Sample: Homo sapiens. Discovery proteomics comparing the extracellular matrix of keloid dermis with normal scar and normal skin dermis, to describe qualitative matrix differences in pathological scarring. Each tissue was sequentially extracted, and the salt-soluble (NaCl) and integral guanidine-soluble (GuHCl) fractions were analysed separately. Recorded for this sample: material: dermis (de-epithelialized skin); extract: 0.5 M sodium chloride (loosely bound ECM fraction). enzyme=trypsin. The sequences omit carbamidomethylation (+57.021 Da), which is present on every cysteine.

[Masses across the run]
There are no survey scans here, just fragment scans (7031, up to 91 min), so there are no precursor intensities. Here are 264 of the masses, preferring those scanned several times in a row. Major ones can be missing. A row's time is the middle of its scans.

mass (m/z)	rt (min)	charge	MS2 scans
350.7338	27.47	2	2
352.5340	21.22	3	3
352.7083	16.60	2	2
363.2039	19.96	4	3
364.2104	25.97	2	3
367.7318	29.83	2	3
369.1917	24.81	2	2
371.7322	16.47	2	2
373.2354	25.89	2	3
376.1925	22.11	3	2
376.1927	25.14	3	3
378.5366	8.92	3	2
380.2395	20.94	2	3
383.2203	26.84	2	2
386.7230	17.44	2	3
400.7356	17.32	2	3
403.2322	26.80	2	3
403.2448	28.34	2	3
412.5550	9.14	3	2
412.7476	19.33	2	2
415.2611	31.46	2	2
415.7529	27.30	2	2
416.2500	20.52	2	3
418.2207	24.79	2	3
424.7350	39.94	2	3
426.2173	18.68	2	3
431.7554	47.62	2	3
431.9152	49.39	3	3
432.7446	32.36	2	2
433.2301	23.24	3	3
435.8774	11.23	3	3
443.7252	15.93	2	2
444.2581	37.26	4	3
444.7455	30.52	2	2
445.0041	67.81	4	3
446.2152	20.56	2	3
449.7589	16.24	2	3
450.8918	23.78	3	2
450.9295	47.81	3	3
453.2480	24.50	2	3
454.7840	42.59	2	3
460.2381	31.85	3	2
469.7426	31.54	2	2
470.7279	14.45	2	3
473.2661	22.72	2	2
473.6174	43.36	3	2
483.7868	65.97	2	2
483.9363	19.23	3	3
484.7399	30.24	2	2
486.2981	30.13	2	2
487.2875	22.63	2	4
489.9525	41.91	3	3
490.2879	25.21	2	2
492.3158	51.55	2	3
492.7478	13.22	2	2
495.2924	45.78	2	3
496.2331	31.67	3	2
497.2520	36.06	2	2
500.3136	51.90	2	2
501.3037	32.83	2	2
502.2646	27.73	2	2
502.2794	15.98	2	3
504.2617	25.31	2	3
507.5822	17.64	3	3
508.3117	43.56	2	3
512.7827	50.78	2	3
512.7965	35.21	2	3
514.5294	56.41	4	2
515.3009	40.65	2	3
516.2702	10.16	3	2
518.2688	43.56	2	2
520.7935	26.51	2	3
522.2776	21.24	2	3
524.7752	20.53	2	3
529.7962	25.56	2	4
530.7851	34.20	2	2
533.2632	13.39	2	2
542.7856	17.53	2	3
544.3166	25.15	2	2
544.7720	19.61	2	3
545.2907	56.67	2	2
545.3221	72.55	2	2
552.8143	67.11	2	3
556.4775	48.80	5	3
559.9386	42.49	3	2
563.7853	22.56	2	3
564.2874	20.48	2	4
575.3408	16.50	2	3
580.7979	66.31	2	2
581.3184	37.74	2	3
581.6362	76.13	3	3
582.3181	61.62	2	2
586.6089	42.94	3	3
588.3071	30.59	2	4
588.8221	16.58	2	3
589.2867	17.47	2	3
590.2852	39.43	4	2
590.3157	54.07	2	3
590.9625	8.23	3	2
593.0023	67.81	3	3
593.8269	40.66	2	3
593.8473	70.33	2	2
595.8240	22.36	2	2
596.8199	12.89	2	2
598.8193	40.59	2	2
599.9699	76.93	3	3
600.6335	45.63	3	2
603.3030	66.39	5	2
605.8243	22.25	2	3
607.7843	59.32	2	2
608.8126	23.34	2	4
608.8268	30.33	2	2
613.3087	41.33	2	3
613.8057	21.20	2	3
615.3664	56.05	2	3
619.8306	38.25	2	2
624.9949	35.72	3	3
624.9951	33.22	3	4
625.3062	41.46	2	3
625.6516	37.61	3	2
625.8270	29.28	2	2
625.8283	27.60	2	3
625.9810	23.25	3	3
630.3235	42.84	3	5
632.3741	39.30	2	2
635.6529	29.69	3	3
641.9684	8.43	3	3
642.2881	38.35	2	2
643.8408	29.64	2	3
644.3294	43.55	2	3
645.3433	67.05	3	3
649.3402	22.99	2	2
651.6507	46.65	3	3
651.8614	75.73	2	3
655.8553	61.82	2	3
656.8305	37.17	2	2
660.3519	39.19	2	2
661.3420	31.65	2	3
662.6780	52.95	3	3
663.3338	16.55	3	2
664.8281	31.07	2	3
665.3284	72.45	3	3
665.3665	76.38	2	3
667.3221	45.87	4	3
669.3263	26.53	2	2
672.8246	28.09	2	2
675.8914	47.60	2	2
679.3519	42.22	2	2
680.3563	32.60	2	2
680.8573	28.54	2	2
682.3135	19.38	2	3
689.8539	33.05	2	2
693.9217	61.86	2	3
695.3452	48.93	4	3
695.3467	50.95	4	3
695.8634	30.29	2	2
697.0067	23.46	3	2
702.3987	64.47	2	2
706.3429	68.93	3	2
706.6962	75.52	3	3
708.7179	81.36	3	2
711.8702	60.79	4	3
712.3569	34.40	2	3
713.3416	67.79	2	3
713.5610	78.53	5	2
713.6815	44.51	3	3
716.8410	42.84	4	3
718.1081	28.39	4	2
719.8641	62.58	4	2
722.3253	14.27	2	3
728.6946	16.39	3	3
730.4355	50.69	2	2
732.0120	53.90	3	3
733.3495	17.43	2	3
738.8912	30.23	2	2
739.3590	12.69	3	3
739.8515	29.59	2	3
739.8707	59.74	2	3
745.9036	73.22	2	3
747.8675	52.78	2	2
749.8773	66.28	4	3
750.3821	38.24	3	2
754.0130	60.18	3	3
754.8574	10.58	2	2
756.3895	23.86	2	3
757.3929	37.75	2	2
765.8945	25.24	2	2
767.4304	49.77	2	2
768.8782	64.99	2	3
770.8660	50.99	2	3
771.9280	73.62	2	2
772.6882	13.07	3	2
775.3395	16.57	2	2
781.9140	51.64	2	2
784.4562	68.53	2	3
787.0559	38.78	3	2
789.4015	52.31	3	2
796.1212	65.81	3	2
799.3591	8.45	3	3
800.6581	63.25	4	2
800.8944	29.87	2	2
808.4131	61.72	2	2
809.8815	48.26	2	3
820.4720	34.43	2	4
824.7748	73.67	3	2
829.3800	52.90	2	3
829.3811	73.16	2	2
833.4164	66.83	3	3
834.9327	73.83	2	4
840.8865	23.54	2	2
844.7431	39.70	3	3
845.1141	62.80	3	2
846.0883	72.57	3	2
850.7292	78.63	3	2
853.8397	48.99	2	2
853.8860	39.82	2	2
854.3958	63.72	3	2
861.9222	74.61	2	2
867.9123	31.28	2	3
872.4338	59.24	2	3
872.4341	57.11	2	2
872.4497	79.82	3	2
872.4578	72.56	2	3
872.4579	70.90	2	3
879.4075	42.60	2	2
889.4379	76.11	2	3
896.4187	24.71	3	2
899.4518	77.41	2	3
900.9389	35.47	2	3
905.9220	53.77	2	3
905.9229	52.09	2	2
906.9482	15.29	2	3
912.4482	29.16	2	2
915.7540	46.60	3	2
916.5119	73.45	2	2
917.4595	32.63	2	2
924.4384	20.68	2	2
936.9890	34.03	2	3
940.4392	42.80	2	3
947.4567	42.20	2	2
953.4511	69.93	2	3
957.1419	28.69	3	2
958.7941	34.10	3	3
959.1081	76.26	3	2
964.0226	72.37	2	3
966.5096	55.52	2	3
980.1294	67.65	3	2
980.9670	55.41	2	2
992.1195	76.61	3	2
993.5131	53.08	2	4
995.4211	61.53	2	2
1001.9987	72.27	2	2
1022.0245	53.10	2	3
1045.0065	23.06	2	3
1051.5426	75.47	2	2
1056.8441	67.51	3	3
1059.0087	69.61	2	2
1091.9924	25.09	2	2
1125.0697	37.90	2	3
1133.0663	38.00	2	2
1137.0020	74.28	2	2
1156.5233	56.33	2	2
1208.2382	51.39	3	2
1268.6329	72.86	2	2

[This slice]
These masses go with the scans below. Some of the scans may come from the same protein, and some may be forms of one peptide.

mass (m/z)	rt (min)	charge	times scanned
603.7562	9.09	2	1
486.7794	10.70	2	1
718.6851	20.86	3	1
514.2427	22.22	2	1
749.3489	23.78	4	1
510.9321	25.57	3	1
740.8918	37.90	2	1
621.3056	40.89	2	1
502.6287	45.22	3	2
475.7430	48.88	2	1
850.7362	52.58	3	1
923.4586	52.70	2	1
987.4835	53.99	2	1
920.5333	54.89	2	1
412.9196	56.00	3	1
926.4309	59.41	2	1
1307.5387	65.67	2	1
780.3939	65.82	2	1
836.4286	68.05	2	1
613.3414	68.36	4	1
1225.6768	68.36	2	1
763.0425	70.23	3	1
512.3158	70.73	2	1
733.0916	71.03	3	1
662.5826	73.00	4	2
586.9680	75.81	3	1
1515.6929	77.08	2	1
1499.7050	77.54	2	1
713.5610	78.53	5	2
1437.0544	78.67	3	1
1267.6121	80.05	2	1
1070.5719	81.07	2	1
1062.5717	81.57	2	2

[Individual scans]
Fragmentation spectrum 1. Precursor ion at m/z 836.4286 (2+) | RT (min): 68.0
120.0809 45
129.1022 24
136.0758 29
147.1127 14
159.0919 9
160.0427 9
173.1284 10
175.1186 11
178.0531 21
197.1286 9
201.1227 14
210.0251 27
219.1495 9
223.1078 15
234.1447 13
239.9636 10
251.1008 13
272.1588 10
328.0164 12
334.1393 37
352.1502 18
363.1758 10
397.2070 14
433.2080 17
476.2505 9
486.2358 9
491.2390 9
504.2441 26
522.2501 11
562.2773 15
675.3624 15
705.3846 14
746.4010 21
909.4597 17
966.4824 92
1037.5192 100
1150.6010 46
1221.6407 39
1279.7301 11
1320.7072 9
Match: SYTVAIAGYALAQMGR
ID confidence: secure
Fragment ions:
- 175.1186: y1
- 491.2390: y4
- 562.2773: y5
- 675.3624: y6
- 746.4010: y7
- 909.4597: y8
- 966.4824: y9
- 1037.5192: y10
- 1150.6010: y11
- 1221.6407: y12
- 1320.7072: y13
- 251.1008: b2
- 352.1502: b3
- 522.2501: b5
- 334.1393: b3-H2O
- 433.2080: b4-H2O
- 504.2441: b5-H2O
- 223.1078: a2
- 173.1284: int(TV-CO)
- 201.1227: int(TV)
- 272.1588: int(TVA)
- 136.0758: imm. Y

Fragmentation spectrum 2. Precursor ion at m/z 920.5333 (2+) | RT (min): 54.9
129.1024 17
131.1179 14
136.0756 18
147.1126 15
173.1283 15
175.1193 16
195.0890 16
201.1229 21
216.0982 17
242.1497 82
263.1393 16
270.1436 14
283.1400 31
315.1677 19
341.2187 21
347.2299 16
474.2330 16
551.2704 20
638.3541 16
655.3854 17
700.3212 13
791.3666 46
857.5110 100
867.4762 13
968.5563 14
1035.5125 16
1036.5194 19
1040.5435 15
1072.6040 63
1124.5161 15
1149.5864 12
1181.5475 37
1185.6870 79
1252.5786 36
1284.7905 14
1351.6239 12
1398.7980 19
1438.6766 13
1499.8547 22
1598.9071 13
Match: LQVTNVLSQPLTQATVK
ID confidence: secure
Fragment ions:
- 147.1126: y1
- 347.2299: y3
- 857.5110: y8
- 1072.6040: y10
- 1185.6870: y11
- 1398.7980: y13
- 1499.8547: y14
- 1598.9071: y15
- 242.1497: b2
- 341.2187: b3
- 655.3854: b6
- 129.1024: y1-H2O
- 638.3541: b6-NH3
- 173.1283: int(VT-CO)
- 201.1229: int(VT)
- 216.0982: int(TN)
- 315.1677: int(VTN)

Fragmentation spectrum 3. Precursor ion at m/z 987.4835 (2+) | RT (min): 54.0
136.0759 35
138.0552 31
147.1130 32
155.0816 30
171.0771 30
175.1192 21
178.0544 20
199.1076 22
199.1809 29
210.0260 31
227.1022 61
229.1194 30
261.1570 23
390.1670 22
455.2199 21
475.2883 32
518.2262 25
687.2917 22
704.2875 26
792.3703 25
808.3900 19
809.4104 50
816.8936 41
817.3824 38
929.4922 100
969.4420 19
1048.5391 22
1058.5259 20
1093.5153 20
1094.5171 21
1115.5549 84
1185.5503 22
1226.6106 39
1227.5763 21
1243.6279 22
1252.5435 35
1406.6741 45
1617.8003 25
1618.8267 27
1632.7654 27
Match: IDLPEYQGEPDEISIQK
ID confidence: probable
Fragment ions:
- 147.1130: y1
- 475.2883: y4
- 929.4922: y8
- 1058.5259: y9
- 1115.5549: y10
- 1243.6279: y11
- 1406.6741: y12
- 1632.7654: y14
- 816.8936: y14++
- 229.1194: b2
- 1226.6106: y11-NH3
- 808.3900: y14-NH3++
- 199.1076: int(PE-CO)
- 227.1022: int(PE)
- 390.1670: int(PEY)
- 518.2262: int(PEYQ)
- 704.2875: int(PEYQGE)
- 136.0759: imm. Y

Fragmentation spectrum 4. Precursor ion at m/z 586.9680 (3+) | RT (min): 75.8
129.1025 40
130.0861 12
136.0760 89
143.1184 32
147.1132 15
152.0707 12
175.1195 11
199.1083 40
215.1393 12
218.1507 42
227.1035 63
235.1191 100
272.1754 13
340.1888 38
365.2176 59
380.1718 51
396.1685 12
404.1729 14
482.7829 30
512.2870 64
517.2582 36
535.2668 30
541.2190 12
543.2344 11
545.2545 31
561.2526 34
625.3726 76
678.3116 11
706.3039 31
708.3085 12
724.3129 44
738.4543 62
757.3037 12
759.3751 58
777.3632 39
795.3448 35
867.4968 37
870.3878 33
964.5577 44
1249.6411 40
Match: HP(+15.99)YFYAPELLFFAK
ID confidence: uncertain
Fragment ions:
- 147.1132: y1
- 218.1507: y2
- 365.2176: y3
- 512.2870: y4
- 625.3726: y5
- 738.4543: y6
- 867.4968: y7
- 964.5577: y8
- 482.7829: y8++
- 561.2526: b4
- 724.3129: b5
- 795.3448: b6
- 129.1025: y1-H2O
- 130.0861: y1-NH3
- 396.1685: b3-H2O
- 543.2344: b4-H2O
- 706.3039: b5-H2O
- 199.1083: int(PE-CO)
- 227.1035: int(PE)
- 340.1888: int(PEL)
- 136.0760: imm. Y

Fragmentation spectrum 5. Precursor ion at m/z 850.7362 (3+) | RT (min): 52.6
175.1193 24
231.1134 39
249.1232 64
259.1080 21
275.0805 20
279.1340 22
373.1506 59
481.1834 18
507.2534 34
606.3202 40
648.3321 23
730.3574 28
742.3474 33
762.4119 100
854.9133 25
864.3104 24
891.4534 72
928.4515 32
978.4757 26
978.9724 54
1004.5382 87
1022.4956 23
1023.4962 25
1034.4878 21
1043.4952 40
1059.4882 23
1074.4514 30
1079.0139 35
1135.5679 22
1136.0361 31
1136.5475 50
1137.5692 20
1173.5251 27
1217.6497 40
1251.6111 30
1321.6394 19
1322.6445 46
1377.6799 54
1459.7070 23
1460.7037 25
Match: DSCKGDSGGPLVCGGVLEGVVTSGSR
ID confidence: probable
Fragment ions:
- 175.1193: y1
- 507.2534: y5
- 606.3202: y6
- 762.4119: y8
- 891.4534: y9
- 1004.5382: y10
- 1217.6497: y13
- 1377.6799: y14
- 864.3104: b9
- 481.1834: b10++
- 1074.4514: b11
- 1173.5251: b12
- 730.3574: y15-NH3++
- 275.0805: int(CGG)

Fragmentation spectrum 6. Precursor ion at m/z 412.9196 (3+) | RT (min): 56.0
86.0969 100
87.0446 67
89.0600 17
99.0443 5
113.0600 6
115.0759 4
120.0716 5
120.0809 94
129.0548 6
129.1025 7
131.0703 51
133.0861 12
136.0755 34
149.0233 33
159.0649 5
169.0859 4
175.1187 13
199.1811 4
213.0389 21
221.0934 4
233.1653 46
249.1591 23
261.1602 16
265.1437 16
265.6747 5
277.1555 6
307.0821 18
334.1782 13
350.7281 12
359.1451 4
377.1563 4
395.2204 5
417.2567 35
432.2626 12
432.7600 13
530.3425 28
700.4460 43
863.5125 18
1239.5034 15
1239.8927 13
Match: FLLYGLLGGKR
ID confidence: secure
Fragment ions:
- 175.1187: y1
- 417.2567: y4
- 530.3425: y5
- 265.6747: y5++
- 700.4460: y7
- 350.7281: y7++
- 863.5125: y8
- 432.2626: y8++
- 261.1602: b2
- 233.1653: a2
- 221.0934: int(YG)
- 249.1591: int(LY-CO)
- 277.1555: int(LY)
- 334.1782: int(LYG)
- 86.0969: imm. L/I
- 120.0809: imm. F
- 136.0755: imm. Y
- 432.7600: y8++ 13C

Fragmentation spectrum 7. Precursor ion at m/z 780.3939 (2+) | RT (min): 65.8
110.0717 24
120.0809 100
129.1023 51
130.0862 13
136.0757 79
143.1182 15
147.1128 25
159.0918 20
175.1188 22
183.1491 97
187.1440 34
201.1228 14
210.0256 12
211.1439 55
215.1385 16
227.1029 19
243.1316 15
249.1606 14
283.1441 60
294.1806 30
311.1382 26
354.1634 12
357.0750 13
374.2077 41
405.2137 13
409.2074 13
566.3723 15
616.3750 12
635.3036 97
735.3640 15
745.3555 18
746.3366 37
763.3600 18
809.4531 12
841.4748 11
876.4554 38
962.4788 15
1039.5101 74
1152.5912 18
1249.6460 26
Match: FYPIYIQPEDFK
ID confidence: secure
Fragment ions:
- 147.1128: y1
- 294.1806: y2
- 409.2074: y3
- 635.3036: y5
- 763.3600: y6
- 1039.5101: y8
- 1152.5912: y9
- 1249.6460: y10
- 311.1382: b2
- 129.1023: y1-H2O
- 130.0862: y1-NH3
- 745.3555: y6-H2O
- 746.3366: y6-NH3
- 283.1441: a2
- 183.1491: int(PI-CO)
- 211.1439: int(PI)
- 227.1029: int(PE)
- 374.2077: int(YPI)
- 405.2137: int(YIQ)
- 120.0809: imm. F
- 136.0757: imm. Y

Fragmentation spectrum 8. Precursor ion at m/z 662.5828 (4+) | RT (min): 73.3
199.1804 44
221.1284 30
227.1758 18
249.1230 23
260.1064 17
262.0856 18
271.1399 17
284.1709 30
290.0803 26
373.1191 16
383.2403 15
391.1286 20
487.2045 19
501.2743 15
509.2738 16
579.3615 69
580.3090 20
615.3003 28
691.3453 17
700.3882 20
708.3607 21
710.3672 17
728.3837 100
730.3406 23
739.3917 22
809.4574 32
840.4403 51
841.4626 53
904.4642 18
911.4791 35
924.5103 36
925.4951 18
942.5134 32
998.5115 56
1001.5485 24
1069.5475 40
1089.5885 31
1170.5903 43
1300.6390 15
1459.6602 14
Match: KIEDELITFVCETASATCPVVHK
ID confidence: secure
Fragment ions:
- 284.1709: y2
- 383.2403: y3
- 579.3615: y5
- 739.3917: y6
- 840.4403: y7
- 911.4791: y8
- 998.5115: y9
- 1069.5475: y10
- 1170.5903: y11
- 1459.6602: y13
- 730.3406: y13++
- 615.3003: b5
- 728.3837: b6
- 841.4626: b7
- 942.5134: b8
- 1089.5885: b9
- 710.3672: b6-H2O
- 924.5103: b8-H2O
- 925.4951: b8-NH3
- 700.3882: a6
- 199.1804: int(LI-CO)
- 221.1284: int(TF-CO)
- 227.1758: int(LI)
- 249.1230: int(TF)
- 260.1064: int(VC)
- 262.0856: int(TC)
- 290.0803: int(CE)
- 373.1191: int(CET-H2O)
- 391.1286: int(CET)
- 487.2045: int(IEDE)

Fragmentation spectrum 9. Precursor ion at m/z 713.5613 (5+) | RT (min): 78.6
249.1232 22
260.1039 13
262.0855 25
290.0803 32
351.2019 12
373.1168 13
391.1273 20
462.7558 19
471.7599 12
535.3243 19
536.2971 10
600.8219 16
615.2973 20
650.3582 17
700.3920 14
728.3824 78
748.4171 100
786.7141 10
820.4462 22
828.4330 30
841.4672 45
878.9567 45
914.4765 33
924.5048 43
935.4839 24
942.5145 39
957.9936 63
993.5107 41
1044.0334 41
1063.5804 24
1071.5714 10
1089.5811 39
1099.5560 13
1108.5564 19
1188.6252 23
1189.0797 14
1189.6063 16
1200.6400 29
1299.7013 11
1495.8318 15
Compared with scan 8, the neutral mass is about 916.47 Da heavier. Shared peaks include that scan's b5, b6, b7, b8 and b9. Shifted by that mass: that scan's y2 to 1200.6400 (y11 here), y3 to 1299.7013 (y12 here), y5 to 1495.8318 (y14 here).
Match: KIEDELITFVCETASATCPVVHKDGIDLAGFK
ID confidence: secure
Fragment ions:
- 351.2019: y3
- 535.3243: y5
- 935.4839: y9
- 1063.5804: y10
- 1200.6400: y11
- 600.8219: y11++
- 1299.7013: y12
- 1495.8318: y14
- 748.4171: y14++
- 828.4330: y15++
- 878.9567: y16++
- 914.4765: y17++
- 957.9936: y18++
- 993.5107: y19++
- 1044.0334: y20++
- 1108.5564: y21++
- 615.2973: b5
- 728.3824: b6
- 841.4672: b7
- 942.5145: b8
- 471.7599: b8++
- 1089.5811: b9
- 1099.5560: y21-H2O++
- 924.5048: b8-H2O
- 462.7558: b8-H2O++
- 1071.5714: b9-H2O
- 700.3920: a6
- 249.1232: int(TF)
- 262.0855: int(TC)
- 290.0803: int(CE)
- 373.1168: int(CET-H2O)
- 391.1273: int(CET)

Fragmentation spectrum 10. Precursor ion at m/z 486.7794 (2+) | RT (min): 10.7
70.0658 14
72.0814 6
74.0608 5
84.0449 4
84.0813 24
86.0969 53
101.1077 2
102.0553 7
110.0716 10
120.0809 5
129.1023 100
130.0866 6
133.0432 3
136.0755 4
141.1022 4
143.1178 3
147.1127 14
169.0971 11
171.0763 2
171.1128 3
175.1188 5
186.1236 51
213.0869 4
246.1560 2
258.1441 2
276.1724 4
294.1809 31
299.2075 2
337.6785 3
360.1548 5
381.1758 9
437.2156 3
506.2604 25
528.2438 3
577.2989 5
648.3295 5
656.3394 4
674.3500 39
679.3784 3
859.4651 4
Match: IGKPAPDFK
ID confidence: secure
Fragment ions:
- 147.1127: y1
- 294.1809: y2
- 506.2604: y4
- 577.2989: y5
- 674.3500: y6
- 337.6785: y6++
- 859.4651: y8
- 171.1128: b2
- 299.2075: b3
- 679.3784: b7
- 129.1023: y1-H2O
- 130.0866: y1-NH3
- 276.1724: y2-H2O
- 656.3394: y6-H2O
- 143.1178: a2
- 141.1022: int(PA-CO)
- 169.0971: int(PA)
- 186.1236: int(GK)
- 213.0869: int(PD)
- 360.1548: int(PDF)
- 381.1758: int(PAPD)
- 528.2438: int(PAPDF)
- 70.0658: imm. P
- 84.0813: imm. K-NH3
- 86.0969: imm. L/I
- 101.1077: imm. K
- 120.0809: imm. F

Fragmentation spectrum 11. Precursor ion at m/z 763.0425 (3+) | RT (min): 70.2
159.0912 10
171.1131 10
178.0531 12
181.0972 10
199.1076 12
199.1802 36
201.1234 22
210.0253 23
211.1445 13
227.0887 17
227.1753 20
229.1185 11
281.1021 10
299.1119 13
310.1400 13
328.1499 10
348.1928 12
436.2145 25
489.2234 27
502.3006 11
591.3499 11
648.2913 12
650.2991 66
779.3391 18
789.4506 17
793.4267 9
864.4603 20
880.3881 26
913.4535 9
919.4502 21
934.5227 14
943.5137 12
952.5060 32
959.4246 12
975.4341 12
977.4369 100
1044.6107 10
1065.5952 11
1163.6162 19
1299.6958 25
Match: AKLDAFFALEGFPTEPN(+0.98)SSSR as its M+2 isotope
ID confidence: uncertain
Fragment ions:
- 436.2145: y4
- 648.2913: y6
- 975.4341: y9
- 793.4267: b7
- 864.4603: b8
- 1163.6162: b11

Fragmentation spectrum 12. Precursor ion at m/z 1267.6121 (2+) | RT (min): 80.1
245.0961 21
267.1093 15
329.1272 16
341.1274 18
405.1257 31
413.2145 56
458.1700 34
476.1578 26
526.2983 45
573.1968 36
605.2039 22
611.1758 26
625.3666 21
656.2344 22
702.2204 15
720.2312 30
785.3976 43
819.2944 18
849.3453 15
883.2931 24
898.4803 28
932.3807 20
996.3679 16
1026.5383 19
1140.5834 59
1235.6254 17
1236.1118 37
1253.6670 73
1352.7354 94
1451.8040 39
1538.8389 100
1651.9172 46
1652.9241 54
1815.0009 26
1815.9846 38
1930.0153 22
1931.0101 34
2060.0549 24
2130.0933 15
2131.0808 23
Match: M(+15.99)PCAEDYLSVVLNQLCVLHEK
ID confidence: secure
Fragment ions:
- 413.2145: y3
- 526.2983: y4
- 625.3666: y5
- 785.3976: y6
- 898.4803: y7
- 1026.5383: y8
- 1140.5834: y9
- 1253.6670: y10
- 1352.7354: y11
- 1451.8040: y12
- 1538.8389: y13
- 1651.9172: y14
- 1815.0009: y15
- 1930.0153: y16
- 2130.0933: y18
- 245.0961: b2
- 405.1257: b3
- 476.1578: b4
- 605.2039: b5
- 720.2312: b6
- 883.2931: b7
- 341.1274: b3-CH4SO
- 656.2344: b6-CH4SO
- 702.2204: b6-H2O
- 819.2944: b7-CH4SO
- 932.3807: b8-CH4SO
- 267.1093: int(HE)
- 329.1272: int(PCA)
- 458.1700: int(PCAE)
- 573.1968: int(PCAED)
- 1652.9241: y14 13C
- 1931.0101: y16 13C
- 2131.0808: y18 13C

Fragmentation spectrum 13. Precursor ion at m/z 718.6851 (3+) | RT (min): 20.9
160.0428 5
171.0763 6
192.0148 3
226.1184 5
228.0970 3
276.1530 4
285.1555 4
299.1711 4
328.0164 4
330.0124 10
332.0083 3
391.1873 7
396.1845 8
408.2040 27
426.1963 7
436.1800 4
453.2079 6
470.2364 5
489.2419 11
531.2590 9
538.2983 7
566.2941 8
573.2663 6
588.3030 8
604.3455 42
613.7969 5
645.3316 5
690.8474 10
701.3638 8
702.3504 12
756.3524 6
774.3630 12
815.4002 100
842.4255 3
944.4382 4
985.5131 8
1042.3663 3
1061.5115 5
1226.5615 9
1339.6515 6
Match: unassigned

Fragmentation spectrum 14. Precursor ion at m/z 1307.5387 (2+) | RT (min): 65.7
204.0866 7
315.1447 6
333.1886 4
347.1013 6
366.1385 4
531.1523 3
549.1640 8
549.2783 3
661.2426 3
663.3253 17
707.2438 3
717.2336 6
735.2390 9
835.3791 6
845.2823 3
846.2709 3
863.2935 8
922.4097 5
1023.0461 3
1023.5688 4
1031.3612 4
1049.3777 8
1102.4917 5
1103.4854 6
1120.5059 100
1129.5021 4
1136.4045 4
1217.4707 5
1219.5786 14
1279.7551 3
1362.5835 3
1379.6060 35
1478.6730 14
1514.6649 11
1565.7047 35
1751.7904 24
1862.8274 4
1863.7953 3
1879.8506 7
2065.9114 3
Match: SDCGEWQWSVCVPTSGDCGLGTR
ID confidence: secure
Fragment ions:
- 333.1886: y3
- 663.3253: y6
- 835.3791: y8
- 922.4097: y9
- 1120.5059: y11
- 1219.5786: y12
- 1379.6060: y13
- 1478.6730: y14
- 1565.7047: y15
- 1751.7904: y16
- 1879.8506: y17
- 2065.9114: y18
- 549.1640: b5
- 735.2390: b6
- 863.2935: b7
- 1049.3777: b8
- 1136.4045: b9
- 1102.4917: y11-H2O
- 1103.4854: y11-NH3
- 1362.5835: y13-NH3
- 1862.8274: y17-NH3
- 531.1523: b5-H2O
- 717.2336: b6-H2O
- 845.2823: b7-H2O
- 846.2709: b7-NH3
- 1031.3612: b8-H2O
- 1217.4707: b10-H2O
- 707.2438: a6
- 315.1447: int(WQ)
- 347.1013: int(CGE)

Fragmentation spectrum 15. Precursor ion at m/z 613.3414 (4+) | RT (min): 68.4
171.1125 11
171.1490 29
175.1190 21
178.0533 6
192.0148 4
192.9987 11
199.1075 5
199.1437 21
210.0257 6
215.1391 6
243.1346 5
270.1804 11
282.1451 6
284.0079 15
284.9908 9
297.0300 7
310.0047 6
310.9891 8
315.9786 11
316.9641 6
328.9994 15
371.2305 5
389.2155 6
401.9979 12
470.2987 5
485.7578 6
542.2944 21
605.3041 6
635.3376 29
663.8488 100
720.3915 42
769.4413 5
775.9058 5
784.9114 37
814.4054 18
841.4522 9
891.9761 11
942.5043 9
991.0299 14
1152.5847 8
Match: VVAVTPTTLELGWLRPQAEVDR
ID confidence: secure
Fragment ions:
- 175.1190: y1
- 389.2155: y3
- 814.4054: y7
- 485.7578: y8++
- 542.2944: y9++
- 635.3376: y10++
- 663.8488: y11++
- 720.3915: y12++
- 784.9114: y13++
- 841.4522: y14++
- 891.9761: y15++
- 942.5043: y16++
- 991.0299: y17++
- 199.1437: b2
- 270.1804: b3
- 470.2987: b5
- 769.4413: b8
- 775.9058: y13-H2O++
- 171.1490: a2
- 171.1125: int(VA)
- 199.1075: int(TP)
- 215.1391: int(TL)
- 243.1346: int(LE)
- 371.2305: int(VAVT)

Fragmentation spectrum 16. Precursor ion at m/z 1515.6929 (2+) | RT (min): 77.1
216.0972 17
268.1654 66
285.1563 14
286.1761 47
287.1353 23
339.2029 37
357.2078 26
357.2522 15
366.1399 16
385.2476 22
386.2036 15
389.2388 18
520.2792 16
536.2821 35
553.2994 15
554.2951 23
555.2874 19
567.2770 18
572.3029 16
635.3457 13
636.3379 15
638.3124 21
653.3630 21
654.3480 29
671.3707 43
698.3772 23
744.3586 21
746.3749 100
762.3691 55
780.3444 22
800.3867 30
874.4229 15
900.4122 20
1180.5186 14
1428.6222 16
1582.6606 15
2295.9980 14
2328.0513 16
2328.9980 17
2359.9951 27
Match: VSVVANTP(+15.99)SGP(+15.99)VEAFDFDEYQPEMLEK
ID confidence: outside chance
Fragment ions:
- 389.2388: y3
- 520.2792: y4
- 746.3749: y6
- 874.4229: y7
- 1428.6222: y11
- 2359.9951: y20
- 1180.5186: y20++
- 286.1761: b3
- 385.2476: b4
- 671.3707: b7
- 268.1654: b3-H2O
- 553.2994: b6-NH3
- 653.3630: b7-H2O
- 654.3480: b7-NH3
- 216.0972: int(NT)
- 285.1563: int(VAN)
- 287.1353: int(ANT)
- 386.2036: int(VANT)

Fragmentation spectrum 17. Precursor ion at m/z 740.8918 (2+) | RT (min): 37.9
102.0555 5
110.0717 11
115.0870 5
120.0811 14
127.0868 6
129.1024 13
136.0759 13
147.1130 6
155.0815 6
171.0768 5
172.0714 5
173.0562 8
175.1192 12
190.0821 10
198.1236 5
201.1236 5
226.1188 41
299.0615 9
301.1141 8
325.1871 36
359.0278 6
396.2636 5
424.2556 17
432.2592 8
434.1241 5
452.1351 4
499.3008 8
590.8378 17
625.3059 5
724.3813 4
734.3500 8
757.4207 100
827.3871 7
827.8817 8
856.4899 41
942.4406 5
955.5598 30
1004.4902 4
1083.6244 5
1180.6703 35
Match: DGQPQVVPVEGSLR
ID confidence: secure
Fragment ions:
- 175.1192: y1
- 432.2592: y4
- 757.4207: y7
- 856.4899: y8
- 955.5598: y9
- 1083.6244: y10
- 1180.6703: y11
- 590.8378: y11++
- 173.0562: b2
- 301.1141: b3
- 198.1236: int(QP-CO)
- 201.1236: int(SL)
- 226.1188: int(QP)
- 325.1871: int(PQV)
- 424.2556: int(PQVV)
- 102.0555: imm. E

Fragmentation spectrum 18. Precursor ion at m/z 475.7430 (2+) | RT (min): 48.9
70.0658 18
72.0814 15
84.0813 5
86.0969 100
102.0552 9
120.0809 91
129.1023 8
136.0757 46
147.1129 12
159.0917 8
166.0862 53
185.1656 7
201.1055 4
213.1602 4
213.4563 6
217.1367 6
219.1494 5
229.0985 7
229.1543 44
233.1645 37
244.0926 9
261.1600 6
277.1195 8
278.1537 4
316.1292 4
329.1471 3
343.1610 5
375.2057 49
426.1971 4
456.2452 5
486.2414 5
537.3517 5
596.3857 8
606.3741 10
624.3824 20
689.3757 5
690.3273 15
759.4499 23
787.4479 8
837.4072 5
Match: LFWEPMK
ID confidence: secure
Fragment ions:
- 147.1129: y1
- 278.1537: y2
- 375.2057: y3
- 690.3273: y5
- 261.1600: b2
- 129.1023: y1-H2O
- 486.2414: y4-H2O
- 233.1645: a2
- 201.1055: int(PM-CO)
- 229.0985: int(PM)
- 316.1292: int(WE)
- 70.0658: imm. P
- 84.0813: imm. K-NH3
- 86.0969: imm. L/I
- 102.0552: imm. E
- 120.0809: imm. F
- 159.0917: imm. W

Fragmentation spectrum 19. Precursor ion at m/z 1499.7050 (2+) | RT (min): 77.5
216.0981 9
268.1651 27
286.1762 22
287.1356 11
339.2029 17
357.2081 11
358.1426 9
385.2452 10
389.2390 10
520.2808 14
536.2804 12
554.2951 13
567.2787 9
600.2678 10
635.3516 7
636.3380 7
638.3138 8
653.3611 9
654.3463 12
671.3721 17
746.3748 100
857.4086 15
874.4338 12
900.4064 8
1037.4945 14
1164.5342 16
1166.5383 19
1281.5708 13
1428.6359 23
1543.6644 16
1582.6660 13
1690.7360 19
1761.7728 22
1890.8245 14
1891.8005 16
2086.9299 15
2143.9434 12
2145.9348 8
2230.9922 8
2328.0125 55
Match: VSVVANTPSGPVEAFDFDEYQPEMLEK
ID confidence: secure
Fragment ions:
- 389.2390: y3
- 520.2808: y4
- 746.3748: y6
- 874.4338: y7
- 1037.4945: y8
- 1166.5383: y9
- 1281.5708: y10
- 1428.6359: y11
- 1543.6644: y12
- 1690.7360: y13
- 1761.7728: y14
- 1890.8245: y15
- 2086.9299: y17
- 2143.9434: y18
- 2230.9922: y19
- 1164.5342: y20++
- 286.1762: b3
- 385.2452: b4
- 671.3721: b7
- 857.4086: y7-NH3
- 268.1651: b3-H2O
- 653.3611: b7-H2O
- 654.3463: b7-NH3
- 216.0981: int(NT)
- 287.1356: int(ANT)
- 358.1426: int(PEM)
- 567.2787: int(PSGPVE)
- 600.2678: int(PEMLE)

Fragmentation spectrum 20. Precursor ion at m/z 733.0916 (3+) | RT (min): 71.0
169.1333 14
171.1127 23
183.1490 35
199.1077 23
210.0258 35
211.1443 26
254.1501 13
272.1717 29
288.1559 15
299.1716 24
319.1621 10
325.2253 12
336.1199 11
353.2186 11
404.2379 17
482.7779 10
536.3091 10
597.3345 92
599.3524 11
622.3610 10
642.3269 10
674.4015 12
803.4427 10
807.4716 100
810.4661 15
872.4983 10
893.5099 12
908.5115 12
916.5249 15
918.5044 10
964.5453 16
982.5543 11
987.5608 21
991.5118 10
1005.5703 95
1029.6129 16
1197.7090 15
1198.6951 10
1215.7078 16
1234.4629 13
Match: VGPVSTVGITAPLPTPLPVEPR
ID confidence: probable
Fragment ions:
- 272.1717: y2
- 597.3345: y5
- 299.1716: y5++
- 807.4716: y7
- 404.2379: y7++
- 908.5115: y8
- 1005.5703: y9
- 1215.7078: y11
- 254.1501: b3
- 353.2186: b4
- 810.4661: b9
- 982.5543: b11
- 987.5608: y9-H2O
- 1197.7090: y11-H2O
- 1198.6951: y11-NH3
- 599.3524: y11-H2O++
- 622.3610: b7-H2O
- 893.5099: b10-H2O
- 964.5453: b11-H2O
- 325.2253: a4
- 171.1127: int(GI)
- 183.1490: int(PL-CO)
- 199.1077: int(PT)
- 211.1443: int(PL)
- 288.1559: int(VST)
- 536.3091: int(PLPVE)

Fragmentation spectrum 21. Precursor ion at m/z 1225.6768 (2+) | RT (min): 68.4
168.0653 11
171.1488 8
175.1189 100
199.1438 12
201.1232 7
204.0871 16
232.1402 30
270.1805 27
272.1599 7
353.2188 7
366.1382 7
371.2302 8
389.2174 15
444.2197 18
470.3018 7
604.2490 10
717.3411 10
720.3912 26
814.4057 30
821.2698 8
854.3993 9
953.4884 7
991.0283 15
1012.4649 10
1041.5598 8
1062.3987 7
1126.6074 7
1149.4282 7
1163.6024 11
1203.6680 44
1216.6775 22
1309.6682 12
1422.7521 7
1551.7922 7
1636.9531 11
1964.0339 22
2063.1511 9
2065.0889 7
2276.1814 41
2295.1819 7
Same neutral mass as scan 15, at another charge and at about the same time. Shared peaks include scan 15's b2, b3, b5, y1, y3, y7, y12++ and y17++.
Match: VVAVTPTTLELGWLRPQAEVDR
ID confidence: probable
Fragment ions:
- 175.1189: y1
- 389.2174: y3
- 717.3411: y6
- 814.4057: y7
- 720.3912: y12++
- 991.0283: y17++
- 1041.5598: y18++
- 1126.6074: y20++
- 199.1438: b2
- 270.1805: b3
- 470.3018: b5
- 1636.9531: b15
- 953.4884: y8-NH3
- 1309.6682: y11-NH3
- 1422.7521: y12-NH3
- 1551.7922: y13-NH3
- 1964.0339: y17-NH3
- 2065.0889: y18-NH3
- 171.1488: a2
- 1216.6775: precursor-H2O++
- 201.1232: int(VT)
- 272.1599: int(AVT)
- 371.2302: int(VAVT)

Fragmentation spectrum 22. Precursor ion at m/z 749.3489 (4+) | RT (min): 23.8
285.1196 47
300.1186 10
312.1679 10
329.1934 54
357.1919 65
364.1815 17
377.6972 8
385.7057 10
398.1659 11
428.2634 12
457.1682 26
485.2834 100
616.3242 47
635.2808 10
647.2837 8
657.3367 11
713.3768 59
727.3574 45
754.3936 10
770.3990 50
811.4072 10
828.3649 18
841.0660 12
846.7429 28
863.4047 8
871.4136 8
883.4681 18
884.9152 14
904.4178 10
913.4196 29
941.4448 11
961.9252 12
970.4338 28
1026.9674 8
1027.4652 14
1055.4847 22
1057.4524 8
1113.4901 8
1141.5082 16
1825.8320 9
Match: GDP(+15.99)GNP(+15.99)GQDSQERGPKGETGDLGPMGVPGR
ID confidence: outside chance
Fragment ions:
- 329.1934: y3
- 428.2634: y4
- 485.2834: y5
- 616.3242: y6
- 713.3768: y7
- 357.1919: y7++
- 770.3990: y8
- 385.7057: y8++
- 846.7429: y25+++
- 941.4448: y28+++
- 457.1682: b5
- 970.4338: b19++
- 647.2837: b19+++
- 1141.5082: b23++
- 312.1679: y3-NH3
- 727.3574: y15-NH3++
- 285.1196: int(P(+15.99)GN)
- 398.1659: int(P(+15.99)GNP(+15.99))

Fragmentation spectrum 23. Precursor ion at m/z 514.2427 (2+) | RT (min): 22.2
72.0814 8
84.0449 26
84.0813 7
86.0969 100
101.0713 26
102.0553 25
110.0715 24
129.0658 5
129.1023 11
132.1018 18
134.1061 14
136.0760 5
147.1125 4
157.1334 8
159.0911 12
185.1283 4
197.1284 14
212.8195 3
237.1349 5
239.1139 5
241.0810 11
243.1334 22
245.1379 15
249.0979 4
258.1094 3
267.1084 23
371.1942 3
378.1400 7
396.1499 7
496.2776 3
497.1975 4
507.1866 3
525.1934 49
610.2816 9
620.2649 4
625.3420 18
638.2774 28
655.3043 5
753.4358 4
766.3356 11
Match: EHEEIQSR
ID confidence: probable
Fragment ions:
- 267.1084: b2
- 396.1499: b3
- 525.1934: b4
- 638.2774: b5
- 766.3356: b6
- 249.0979: b2-H2O
- 378.1400: b3-H2O
- 507.1866: b4-H2O
- 620.2649: b5-H2O
- 102.0553: a1
- 239.1139: a2
- 497.1975: a4
- 610.2816: a5
- 243.1334: int(EI)
- 371.1942: int(EIQ)
- 84.0449: imm. E-H2O
- 86.0969: imm. L/I
- 101.0713: imm. Q
- 110.0715: imm. H

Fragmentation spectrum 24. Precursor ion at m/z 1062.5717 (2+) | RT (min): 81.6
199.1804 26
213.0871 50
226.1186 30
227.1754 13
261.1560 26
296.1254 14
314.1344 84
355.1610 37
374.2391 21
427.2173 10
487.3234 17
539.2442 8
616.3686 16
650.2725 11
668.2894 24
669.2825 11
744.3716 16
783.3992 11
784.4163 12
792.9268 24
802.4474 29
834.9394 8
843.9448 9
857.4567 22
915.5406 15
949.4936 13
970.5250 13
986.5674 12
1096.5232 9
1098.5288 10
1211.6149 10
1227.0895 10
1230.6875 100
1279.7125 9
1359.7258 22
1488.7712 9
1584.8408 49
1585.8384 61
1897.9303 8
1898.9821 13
Match: ILPDTPQEPFALWEILNK
ID confidence: secure
Fragment ions:
- 261.1560: y2
- 374.2391: y3
- 487.3234: y4
- 616.3686: y5
- 802.4474: y6
- 986.5674: y8
- 1230.6875: y10
- 1359.7258: y11
- 1584.8408: y13
- 792.9268: y13++
- 949.4936: y16++
- 227.1754: b2
- 784.4163: y13-NH3++
- 834.9394: y14-NH3++
- 199.1804: a2
- 213.0871: int(PD)
- 226.1186: int(PQ)
- 296.1254: int(PDT-H2O)
- 314.1344: int(PDT)
- 355.1610: int(PQE)
- 427.2173: int(LPDT)
- 539.2442: int(PDTPQ)
- 668.2894: int(PDTPQE)
- 744.3716: int(PFALWE)
- 1585.8384: y13 13C

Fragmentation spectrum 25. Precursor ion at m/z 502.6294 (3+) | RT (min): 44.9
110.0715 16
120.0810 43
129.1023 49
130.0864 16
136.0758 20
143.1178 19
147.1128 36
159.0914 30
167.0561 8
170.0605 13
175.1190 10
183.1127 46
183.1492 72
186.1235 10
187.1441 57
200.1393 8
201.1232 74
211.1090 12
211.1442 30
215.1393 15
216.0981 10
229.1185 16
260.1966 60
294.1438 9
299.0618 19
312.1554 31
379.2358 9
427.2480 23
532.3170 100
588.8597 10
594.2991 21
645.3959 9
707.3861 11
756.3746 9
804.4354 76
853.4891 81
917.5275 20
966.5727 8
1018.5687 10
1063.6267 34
Match: EVTLPLPRPQDLK
ID confidence: secure
Fragment ions:
- 147.1128: y1
- 260.1966: y2
- 853.4891: y7
- 427.2480: y7++
- 966.5727: y8
- 1063.6267: y9
- 532.3170: y9++
- 588.8597: y10++
- 229.1185: b2
- 129.1023: y1-H2O
- 130.0864: y1-NH3
- 211.1090: b2-H2O
- 312.1554: b3-H2O
- 201.1232: a2
- 183.1492: int(LP-CO)
- 187.1441: int(TL-CO)
- 211.1442: int(LP)
- 215.1393: int(TL)
- 594.2991: int(PRPQD)
- 707.3861: int(PRPQDL)

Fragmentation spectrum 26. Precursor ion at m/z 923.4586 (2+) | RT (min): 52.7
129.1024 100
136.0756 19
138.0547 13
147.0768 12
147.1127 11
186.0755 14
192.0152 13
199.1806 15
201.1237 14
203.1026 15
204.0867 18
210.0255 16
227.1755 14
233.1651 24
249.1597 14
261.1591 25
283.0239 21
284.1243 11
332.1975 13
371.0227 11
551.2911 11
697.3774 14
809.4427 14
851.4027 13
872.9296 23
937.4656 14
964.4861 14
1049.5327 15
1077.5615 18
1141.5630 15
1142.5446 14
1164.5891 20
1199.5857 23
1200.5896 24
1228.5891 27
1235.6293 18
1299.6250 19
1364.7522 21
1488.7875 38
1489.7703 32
Match: IFASQASGFSDALTGM(+15.99)VK
ID confidence: probable
Fragment ions:
- 147.1127: y1
- 551.2911: y5
- 937.4656: y9
- 1141.5630: y11
- 1228.5891: y12
- 1299.6250: y13
- 261.1591: b2
- 332.1975: b3
- 129.1024: y1-H2O
- 1077.5615: y11-CH4SO
- 1164.5891: y12-CH4SO
- 1235.6293: y13-CH4SO
- 233.1651: a2

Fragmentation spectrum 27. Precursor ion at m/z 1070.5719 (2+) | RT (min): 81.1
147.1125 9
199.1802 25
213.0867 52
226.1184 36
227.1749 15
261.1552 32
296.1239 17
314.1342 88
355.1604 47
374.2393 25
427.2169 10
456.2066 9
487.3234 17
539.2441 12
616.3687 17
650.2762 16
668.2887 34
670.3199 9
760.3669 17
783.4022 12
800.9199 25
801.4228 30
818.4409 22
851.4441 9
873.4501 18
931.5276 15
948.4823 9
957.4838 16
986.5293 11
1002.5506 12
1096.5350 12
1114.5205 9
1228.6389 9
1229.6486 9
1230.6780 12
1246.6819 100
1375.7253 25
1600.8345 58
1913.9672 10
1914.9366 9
Against scan 24, this peptide measures about 16.00 Da heavier. The peaks in common include scan 24's b2, y2, y3, y4 and y5. Moved by the same mass, divided by the ion's charge: that scan's y6 to 818.4409, y10 to 1246.6819, y11 to 1375.7253, y13 to 1600.8345, y13++ to 800.9199.
Match: ILPDTPQEPFALW(+15.99)EILNK
ID confidence: probable
Fragment ions:
- 147.1125: y1
- 261.1552: y2
- 374.2393: y3
- 487.3234: y4
- 616.3687: y5
- 818.4409: y6
- 931.5276: y7
- 1246.6819: y10
- 1375.7253: y11
- 1600.8345: y13
- 800.9199: y13++
- 851.4441: y14++
- 1913.9672: y16
- 957.4838: y16++
- 227.1749: b2
- 1229.6486: y10-NH3
- 948.4823: y16-H2O++
- 199.1802: a2
- 213.0867: int(PD)
- 226.1184: int(PQ)
- 296.1239: int(PDT-H2O)
- 314.1342: int(PDT)
- 355.1604: int(PQE)
- 427.2169: int(LPDT)
- 456.2066: int(TPQE)
- 539.2441: int(PDTPQ)
- 668.2887: int(PDTPQE)
- 670.3199: int(PQEPFA)
- 760.3669: int(PFALW(+15.99)E)
- 801.4228: y13++ 13C

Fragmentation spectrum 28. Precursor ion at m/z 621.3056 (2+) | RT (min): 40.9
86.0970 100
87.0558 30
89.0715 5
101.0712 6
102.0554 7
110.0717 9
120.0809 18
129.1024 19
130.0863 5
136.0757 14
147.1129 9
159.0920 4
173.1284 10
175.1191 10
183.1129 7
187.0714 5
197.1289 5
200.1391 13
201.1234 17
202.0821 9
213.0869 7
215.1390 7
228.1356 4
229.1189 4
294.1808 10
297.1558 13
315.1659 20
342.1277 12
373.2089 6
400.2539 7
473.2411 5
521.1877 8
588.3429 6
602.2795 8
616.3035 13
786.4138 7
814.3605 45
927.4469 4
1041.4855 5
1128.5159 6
Match: no peptide assigned

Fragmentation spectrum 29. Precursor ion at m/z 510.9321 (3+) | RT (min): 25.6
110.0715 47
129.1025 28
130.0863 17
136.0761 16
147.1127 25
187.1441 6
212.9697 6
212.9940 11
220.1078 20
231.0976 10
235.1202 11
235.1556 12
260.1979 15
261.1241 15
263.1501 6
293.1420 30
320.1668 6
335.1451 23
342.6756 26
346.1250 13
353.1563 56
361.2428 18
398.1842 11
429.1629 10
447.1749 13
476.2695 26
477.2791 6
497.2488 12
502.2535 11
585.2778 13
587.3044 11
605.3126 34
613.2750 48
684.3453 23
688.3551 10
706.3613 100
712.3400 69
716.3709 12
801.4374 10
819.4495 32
Match: SQHPYVLTEDTLK
ID confidence: secure
Fragment ions:
- 147.1127: y1
- 260.1979: y2
- 361.2428: y3
- 476.2695: y4
- 605.3126: y5
- 706.3613: y6
- 819.4495: y7
- 353.1563: b3
- 613.2750: b5
- 712.3400: b6
- 129.1025: y1-H2O
- 130.0863: y1-NH3
- 587.3044: y5-H2O
- 688.3551: y6-H2O
- 801.4374: y7-H2O
- 335.1451: b3-H2O
- 585.2778: a5
- 684.3453: a6
- 231.0976: int(TE)
- 235.1202: int(HP)
- 261.1241: int(PY)
- 346.1250: int(TED)
- 398.1842: int(HPY)
- 447.1749: int(TEDT)
- 497.2488: int(HPYV)
- 110.0715: imm. H
- 136.0761: imm. Y

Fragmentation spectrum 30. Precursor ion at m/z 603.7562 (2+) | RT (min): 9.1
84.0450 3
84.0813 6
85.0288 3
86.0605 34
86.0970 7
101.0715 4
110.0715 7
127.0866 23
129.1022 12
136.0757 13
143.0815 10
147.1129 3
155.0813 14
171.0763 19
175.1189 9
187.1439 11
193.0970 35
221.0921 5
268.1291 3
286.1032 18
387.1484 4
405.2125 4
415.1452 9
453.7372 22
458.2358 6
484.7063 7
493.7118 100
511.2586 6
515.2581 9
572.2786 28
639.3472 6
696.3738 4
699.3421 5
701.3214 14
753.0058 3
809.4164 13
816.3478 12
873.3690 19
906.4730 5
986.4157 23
Match: GYP(+15.99)GDEGGPGER
ID confidence: probable
Fragment ions:
- 175.1189: y1
- 458.2358: y4
- 515.2581: y5
- 572.2786: y6
- 701.3214: y7
- 816.3478: y8
- 873.3690: y9
- 986.4157: y10
- 493.7118: y10++
- 221.0921: b2
- 484.7063: y10-H2O++
- 193.0970: a2
- 127.0866: int(GP-CO)
- 143.0815: int(P(+15.99)G-CO)
- 155.0813: int(GP)
- 171.0763: int(P(+15.99)G)
- 286.1032: int(P(+15.99)GD)
- 415.1452: int(P(+15.99)GDE)
- 84.0450: imm. E-H2O
- 136.0757: imm. Y

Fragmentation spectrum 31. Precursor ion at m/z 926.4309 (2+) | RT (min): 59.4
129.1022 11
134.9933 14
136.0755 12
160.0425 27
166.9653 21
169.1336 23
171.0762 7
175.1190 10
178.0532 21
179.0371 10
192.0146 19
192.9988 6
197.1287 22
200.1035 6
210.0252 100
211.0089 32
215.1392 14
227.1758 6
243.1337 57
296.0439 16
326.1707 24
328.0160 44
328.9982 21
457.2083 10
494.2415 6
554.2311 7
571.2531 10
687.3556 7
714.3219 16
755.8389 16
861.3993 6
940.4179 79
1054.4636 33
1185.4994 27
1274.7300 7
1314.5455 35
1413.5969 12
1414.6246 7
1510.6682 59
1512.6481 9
Match: LEVPVEMNPEGYMTSR
ID confidence: secure
Fragment ions:
- 175.1190: y1
- 494.2415: y4
- 714.3219: y6
- 940.4179: y8
- 1054.4636: y9
- 1185.4994: y10
- 1314.5455: y11
- 1510.6682: y13
- 755.8389: y13++
- 243.1337: b2
- 215.1392: a2
- 169.1336: int(VP-CO)
- 197.1287: int(VP)
- 326.1707: int(EVP)
- 457.2083: int(PVEM)
- 571.2531: int(PVEMN)
- 136.0755: imm. Y

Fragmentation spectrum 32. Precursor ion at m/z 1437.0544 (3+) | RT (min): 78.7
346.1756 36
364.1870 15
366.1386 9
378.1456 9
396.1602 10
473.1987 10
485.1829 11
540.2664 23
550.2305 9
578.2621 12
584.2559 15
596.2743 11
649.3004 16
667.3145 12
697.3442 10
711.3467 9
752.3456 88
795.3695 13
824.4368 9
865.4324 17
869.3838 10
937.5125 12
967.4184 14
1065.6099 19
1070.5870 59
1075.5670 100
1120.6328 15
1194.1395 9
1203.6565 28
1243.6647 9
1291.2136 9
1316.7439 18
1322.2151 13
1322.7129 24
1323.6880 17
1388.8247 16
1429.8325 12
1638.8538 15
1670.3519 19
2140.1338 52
Match: VTYMTAQGDPEEEVIGTVM(+15.99)VPGSQNNLLLKPLLPDTEYK as its M+3 isotope
ID confidence: favoured
Could also be: VTYMTAQGDP(+15.99)EEEVIGTVMVPGSQNNLLLKPLLPDTEYK as its M+3 isotope [outside chance]
These differ only in where the modification sits.
Fragment ions for the leading candidate:
- 540.2664: y4
- 752.3456: y6
- 865.4324: y7
- 1075.5670: y9
- 1203.6565: y10
- 1316.7439: y11
- 1429.8325: y12
- 1070.5870: y19++
- 1322.2151: y24++
- 364.1870: b3
- 596.2743: b5
- 667.3145: b6
- 795.3695: b7
- 967.4184: b9
- 346.1756: b3-H2O
- 578.2621: b5-H2O
- 649.3004: b6-H2O
- 378.1456: int(TYM-H2O)
- 396.1602: int(TYM)
- 584.2559: int(PEEEV)
- 697.3442: int(PEEEVI)
- 1322.7129: y24++ 13C

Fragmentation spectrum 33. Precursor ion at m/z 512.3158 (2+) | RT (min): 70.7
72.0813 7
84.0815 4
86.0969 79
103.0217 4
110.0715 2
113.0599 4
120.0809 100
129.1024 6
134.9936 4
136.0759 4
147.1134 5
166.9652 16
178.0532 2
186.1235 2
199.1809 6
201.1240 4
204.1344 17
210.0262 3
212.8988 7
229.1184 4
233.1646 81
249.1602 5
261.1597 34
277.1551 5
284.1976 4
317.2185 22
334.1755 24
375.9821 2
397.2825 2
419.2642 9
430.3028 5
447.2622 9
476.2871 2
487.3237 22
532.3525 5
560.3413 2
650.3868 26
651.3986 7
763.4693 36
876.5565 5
Match: FLLYGLLGK
ID confidence: secure
Fragment ions:
- 147.1134: y1
- 204.1344: y2
- 317.2185: y3
- 430.3028: y4
- 487.3237: y5
- 650.3868: y6
- 763.4693: y7
- 876.5565: y8
- 261.1597: b2
- 129.1024: y1-H2O
- 186.1235: y2-H2O
- 233.1646: a2
- 249.1602: int(LY-CO)
- 277.1551: int(LY)
- 284.1976: int(GLL)
- 334.1755: int(LYG)
- 447.2622: int(LLYG)
- 84.0815: imm. K-NH3
- 86.0969: imm. L/I
- 120.0809: imm. F
- 136.0759: imm. Y

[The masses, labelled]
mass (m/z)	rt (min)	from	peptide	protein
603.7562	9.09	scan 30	GYP(+15.99)GDEGGPGER	COL6A3
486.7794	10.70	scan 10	IGKPAPDFK	PRDX2
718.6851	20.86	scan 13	unlabelled	-
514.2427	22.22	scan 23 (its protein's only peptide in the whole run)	EHEEIQSR	SIX6OS1 (rests on one peptide)
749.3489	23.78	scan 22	GDP(+15.99)GNP(+15.99)GQDSQERGPKGETGDLGPMGVPGR (only a guess)	COL6A3, if the peptide is right
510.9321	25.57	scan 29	SQHPYVLTEDTLK	COL6A3
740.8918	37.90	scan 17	DGQPQVVPVEGSLR	TNXB
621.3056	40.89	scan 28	unlabelled	-
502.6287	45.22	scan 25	EVTLPLPRPQDLK	COL12A1
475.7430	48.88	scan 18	LFWEPMK	GPX3 (or a close relative)
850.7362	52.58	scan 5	DSCKGDSGGPLVCGGVLEGVVTSGSR	CFD
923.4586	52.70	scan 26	IFASQASGFSDALTGM(+15.99)VK	COL14A1
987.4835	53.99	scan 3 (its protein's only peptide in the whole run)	IDLPEYQGEPDEISIQK	ITPA (rests on one peptide)
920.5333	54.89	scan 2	LQVTNVLSQPLTQATVK	RPN2
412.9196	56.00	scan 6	FLLYGLLGGKR	TNXB
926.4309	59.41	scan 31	LEVPVEMNPEGYMTSR	BCAM
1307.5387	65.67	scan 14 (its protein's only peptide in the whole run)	SDCGEWQWSVCVPTSGDCGLGTR	PTN (rests on one peptide)
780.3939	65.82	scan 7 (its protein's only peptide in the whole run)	FYPIYIQPEDFK	PM20D1 (rests on one peptide)
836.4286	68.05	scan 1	SYTVAIAGYALAQMGR	C3
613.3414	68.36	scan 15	VVAVTPTTLELGWLRPQAEVDR	TNXB
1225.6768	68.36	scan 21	VVAVTPTTLELGWLRPQAEVDR	TNXB
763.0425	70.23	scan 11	AKLDAFFALEGFPTEPN(+0.98)SSSR as its M+2 isotope (uncertain)	SOD3, if the peptide is right
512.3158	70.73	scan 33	FLLYGLLGK	TNXB
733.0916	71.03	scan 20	VGPVSTVGITAPLPTPLPVEPR	TNXB
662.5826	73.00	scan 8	KIEDELITFVCETASATCPVVHK	COL14A1
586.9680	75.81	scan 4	HP(+15.99)YFYAPELLFFAK (uncertain)	ALB, if the peptide is right
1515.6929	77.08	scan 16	VSVVANTP(+15.99)SGP(+15.99)VEAFDFDEYQPEMLEK (only a guess)	COL6A3, if the peptide is right
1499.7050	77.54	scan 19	VSVVANTPSGPVEAFDFDEYQPEMLEK	COL6A3
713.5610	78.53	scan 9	KIEDELITFVCETASATCPVVHKDGIDLAGFK	COL14A1
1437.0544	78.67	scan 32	VTYMTAQGDPEEEVIGTVM(+15.99)VPGSQNNLLLKPLLPDTEYK as its M+3 isotope (site uncertain)	COL14A1
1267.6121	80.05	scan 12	M(+15.99)PCAEDYLSVVLNQLCVLHEK	ALB
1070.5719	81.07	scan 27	ILPDTPQEPFALW(+15.99)EILNK	COL14A1
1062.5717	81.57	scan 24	ILPDTPQEPFALWEILNK	COL14A1

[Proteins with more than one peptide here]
- Scans 6, 15, 17, 20, 21 and 33: 5 peptides of Tenascin-X (TNXB, P22105). These scans cover residues 848-869, 1739-1747, 1814-1827, 3243-3264 and 3515-3525 of its 4244 residues.
- Scans 8, 9, 24, 26, 27 and 32: 5 peptides of Collagen alpha-1(XIV) chain (COL14A1, Q05707). These scans cover residues 767-805, 899-916, 1200-1231 and 1294-1311 of its 1796 residues.
- Scans 19, 29 and 30: 3 peptides of Collagen alpha-3(VI) chain (COL6A3, P12111). These scans cover residues 1887-1913, 1919-1931 and 2062-2073 of its 3177 residues. Scans 16 and 22 may belong here too.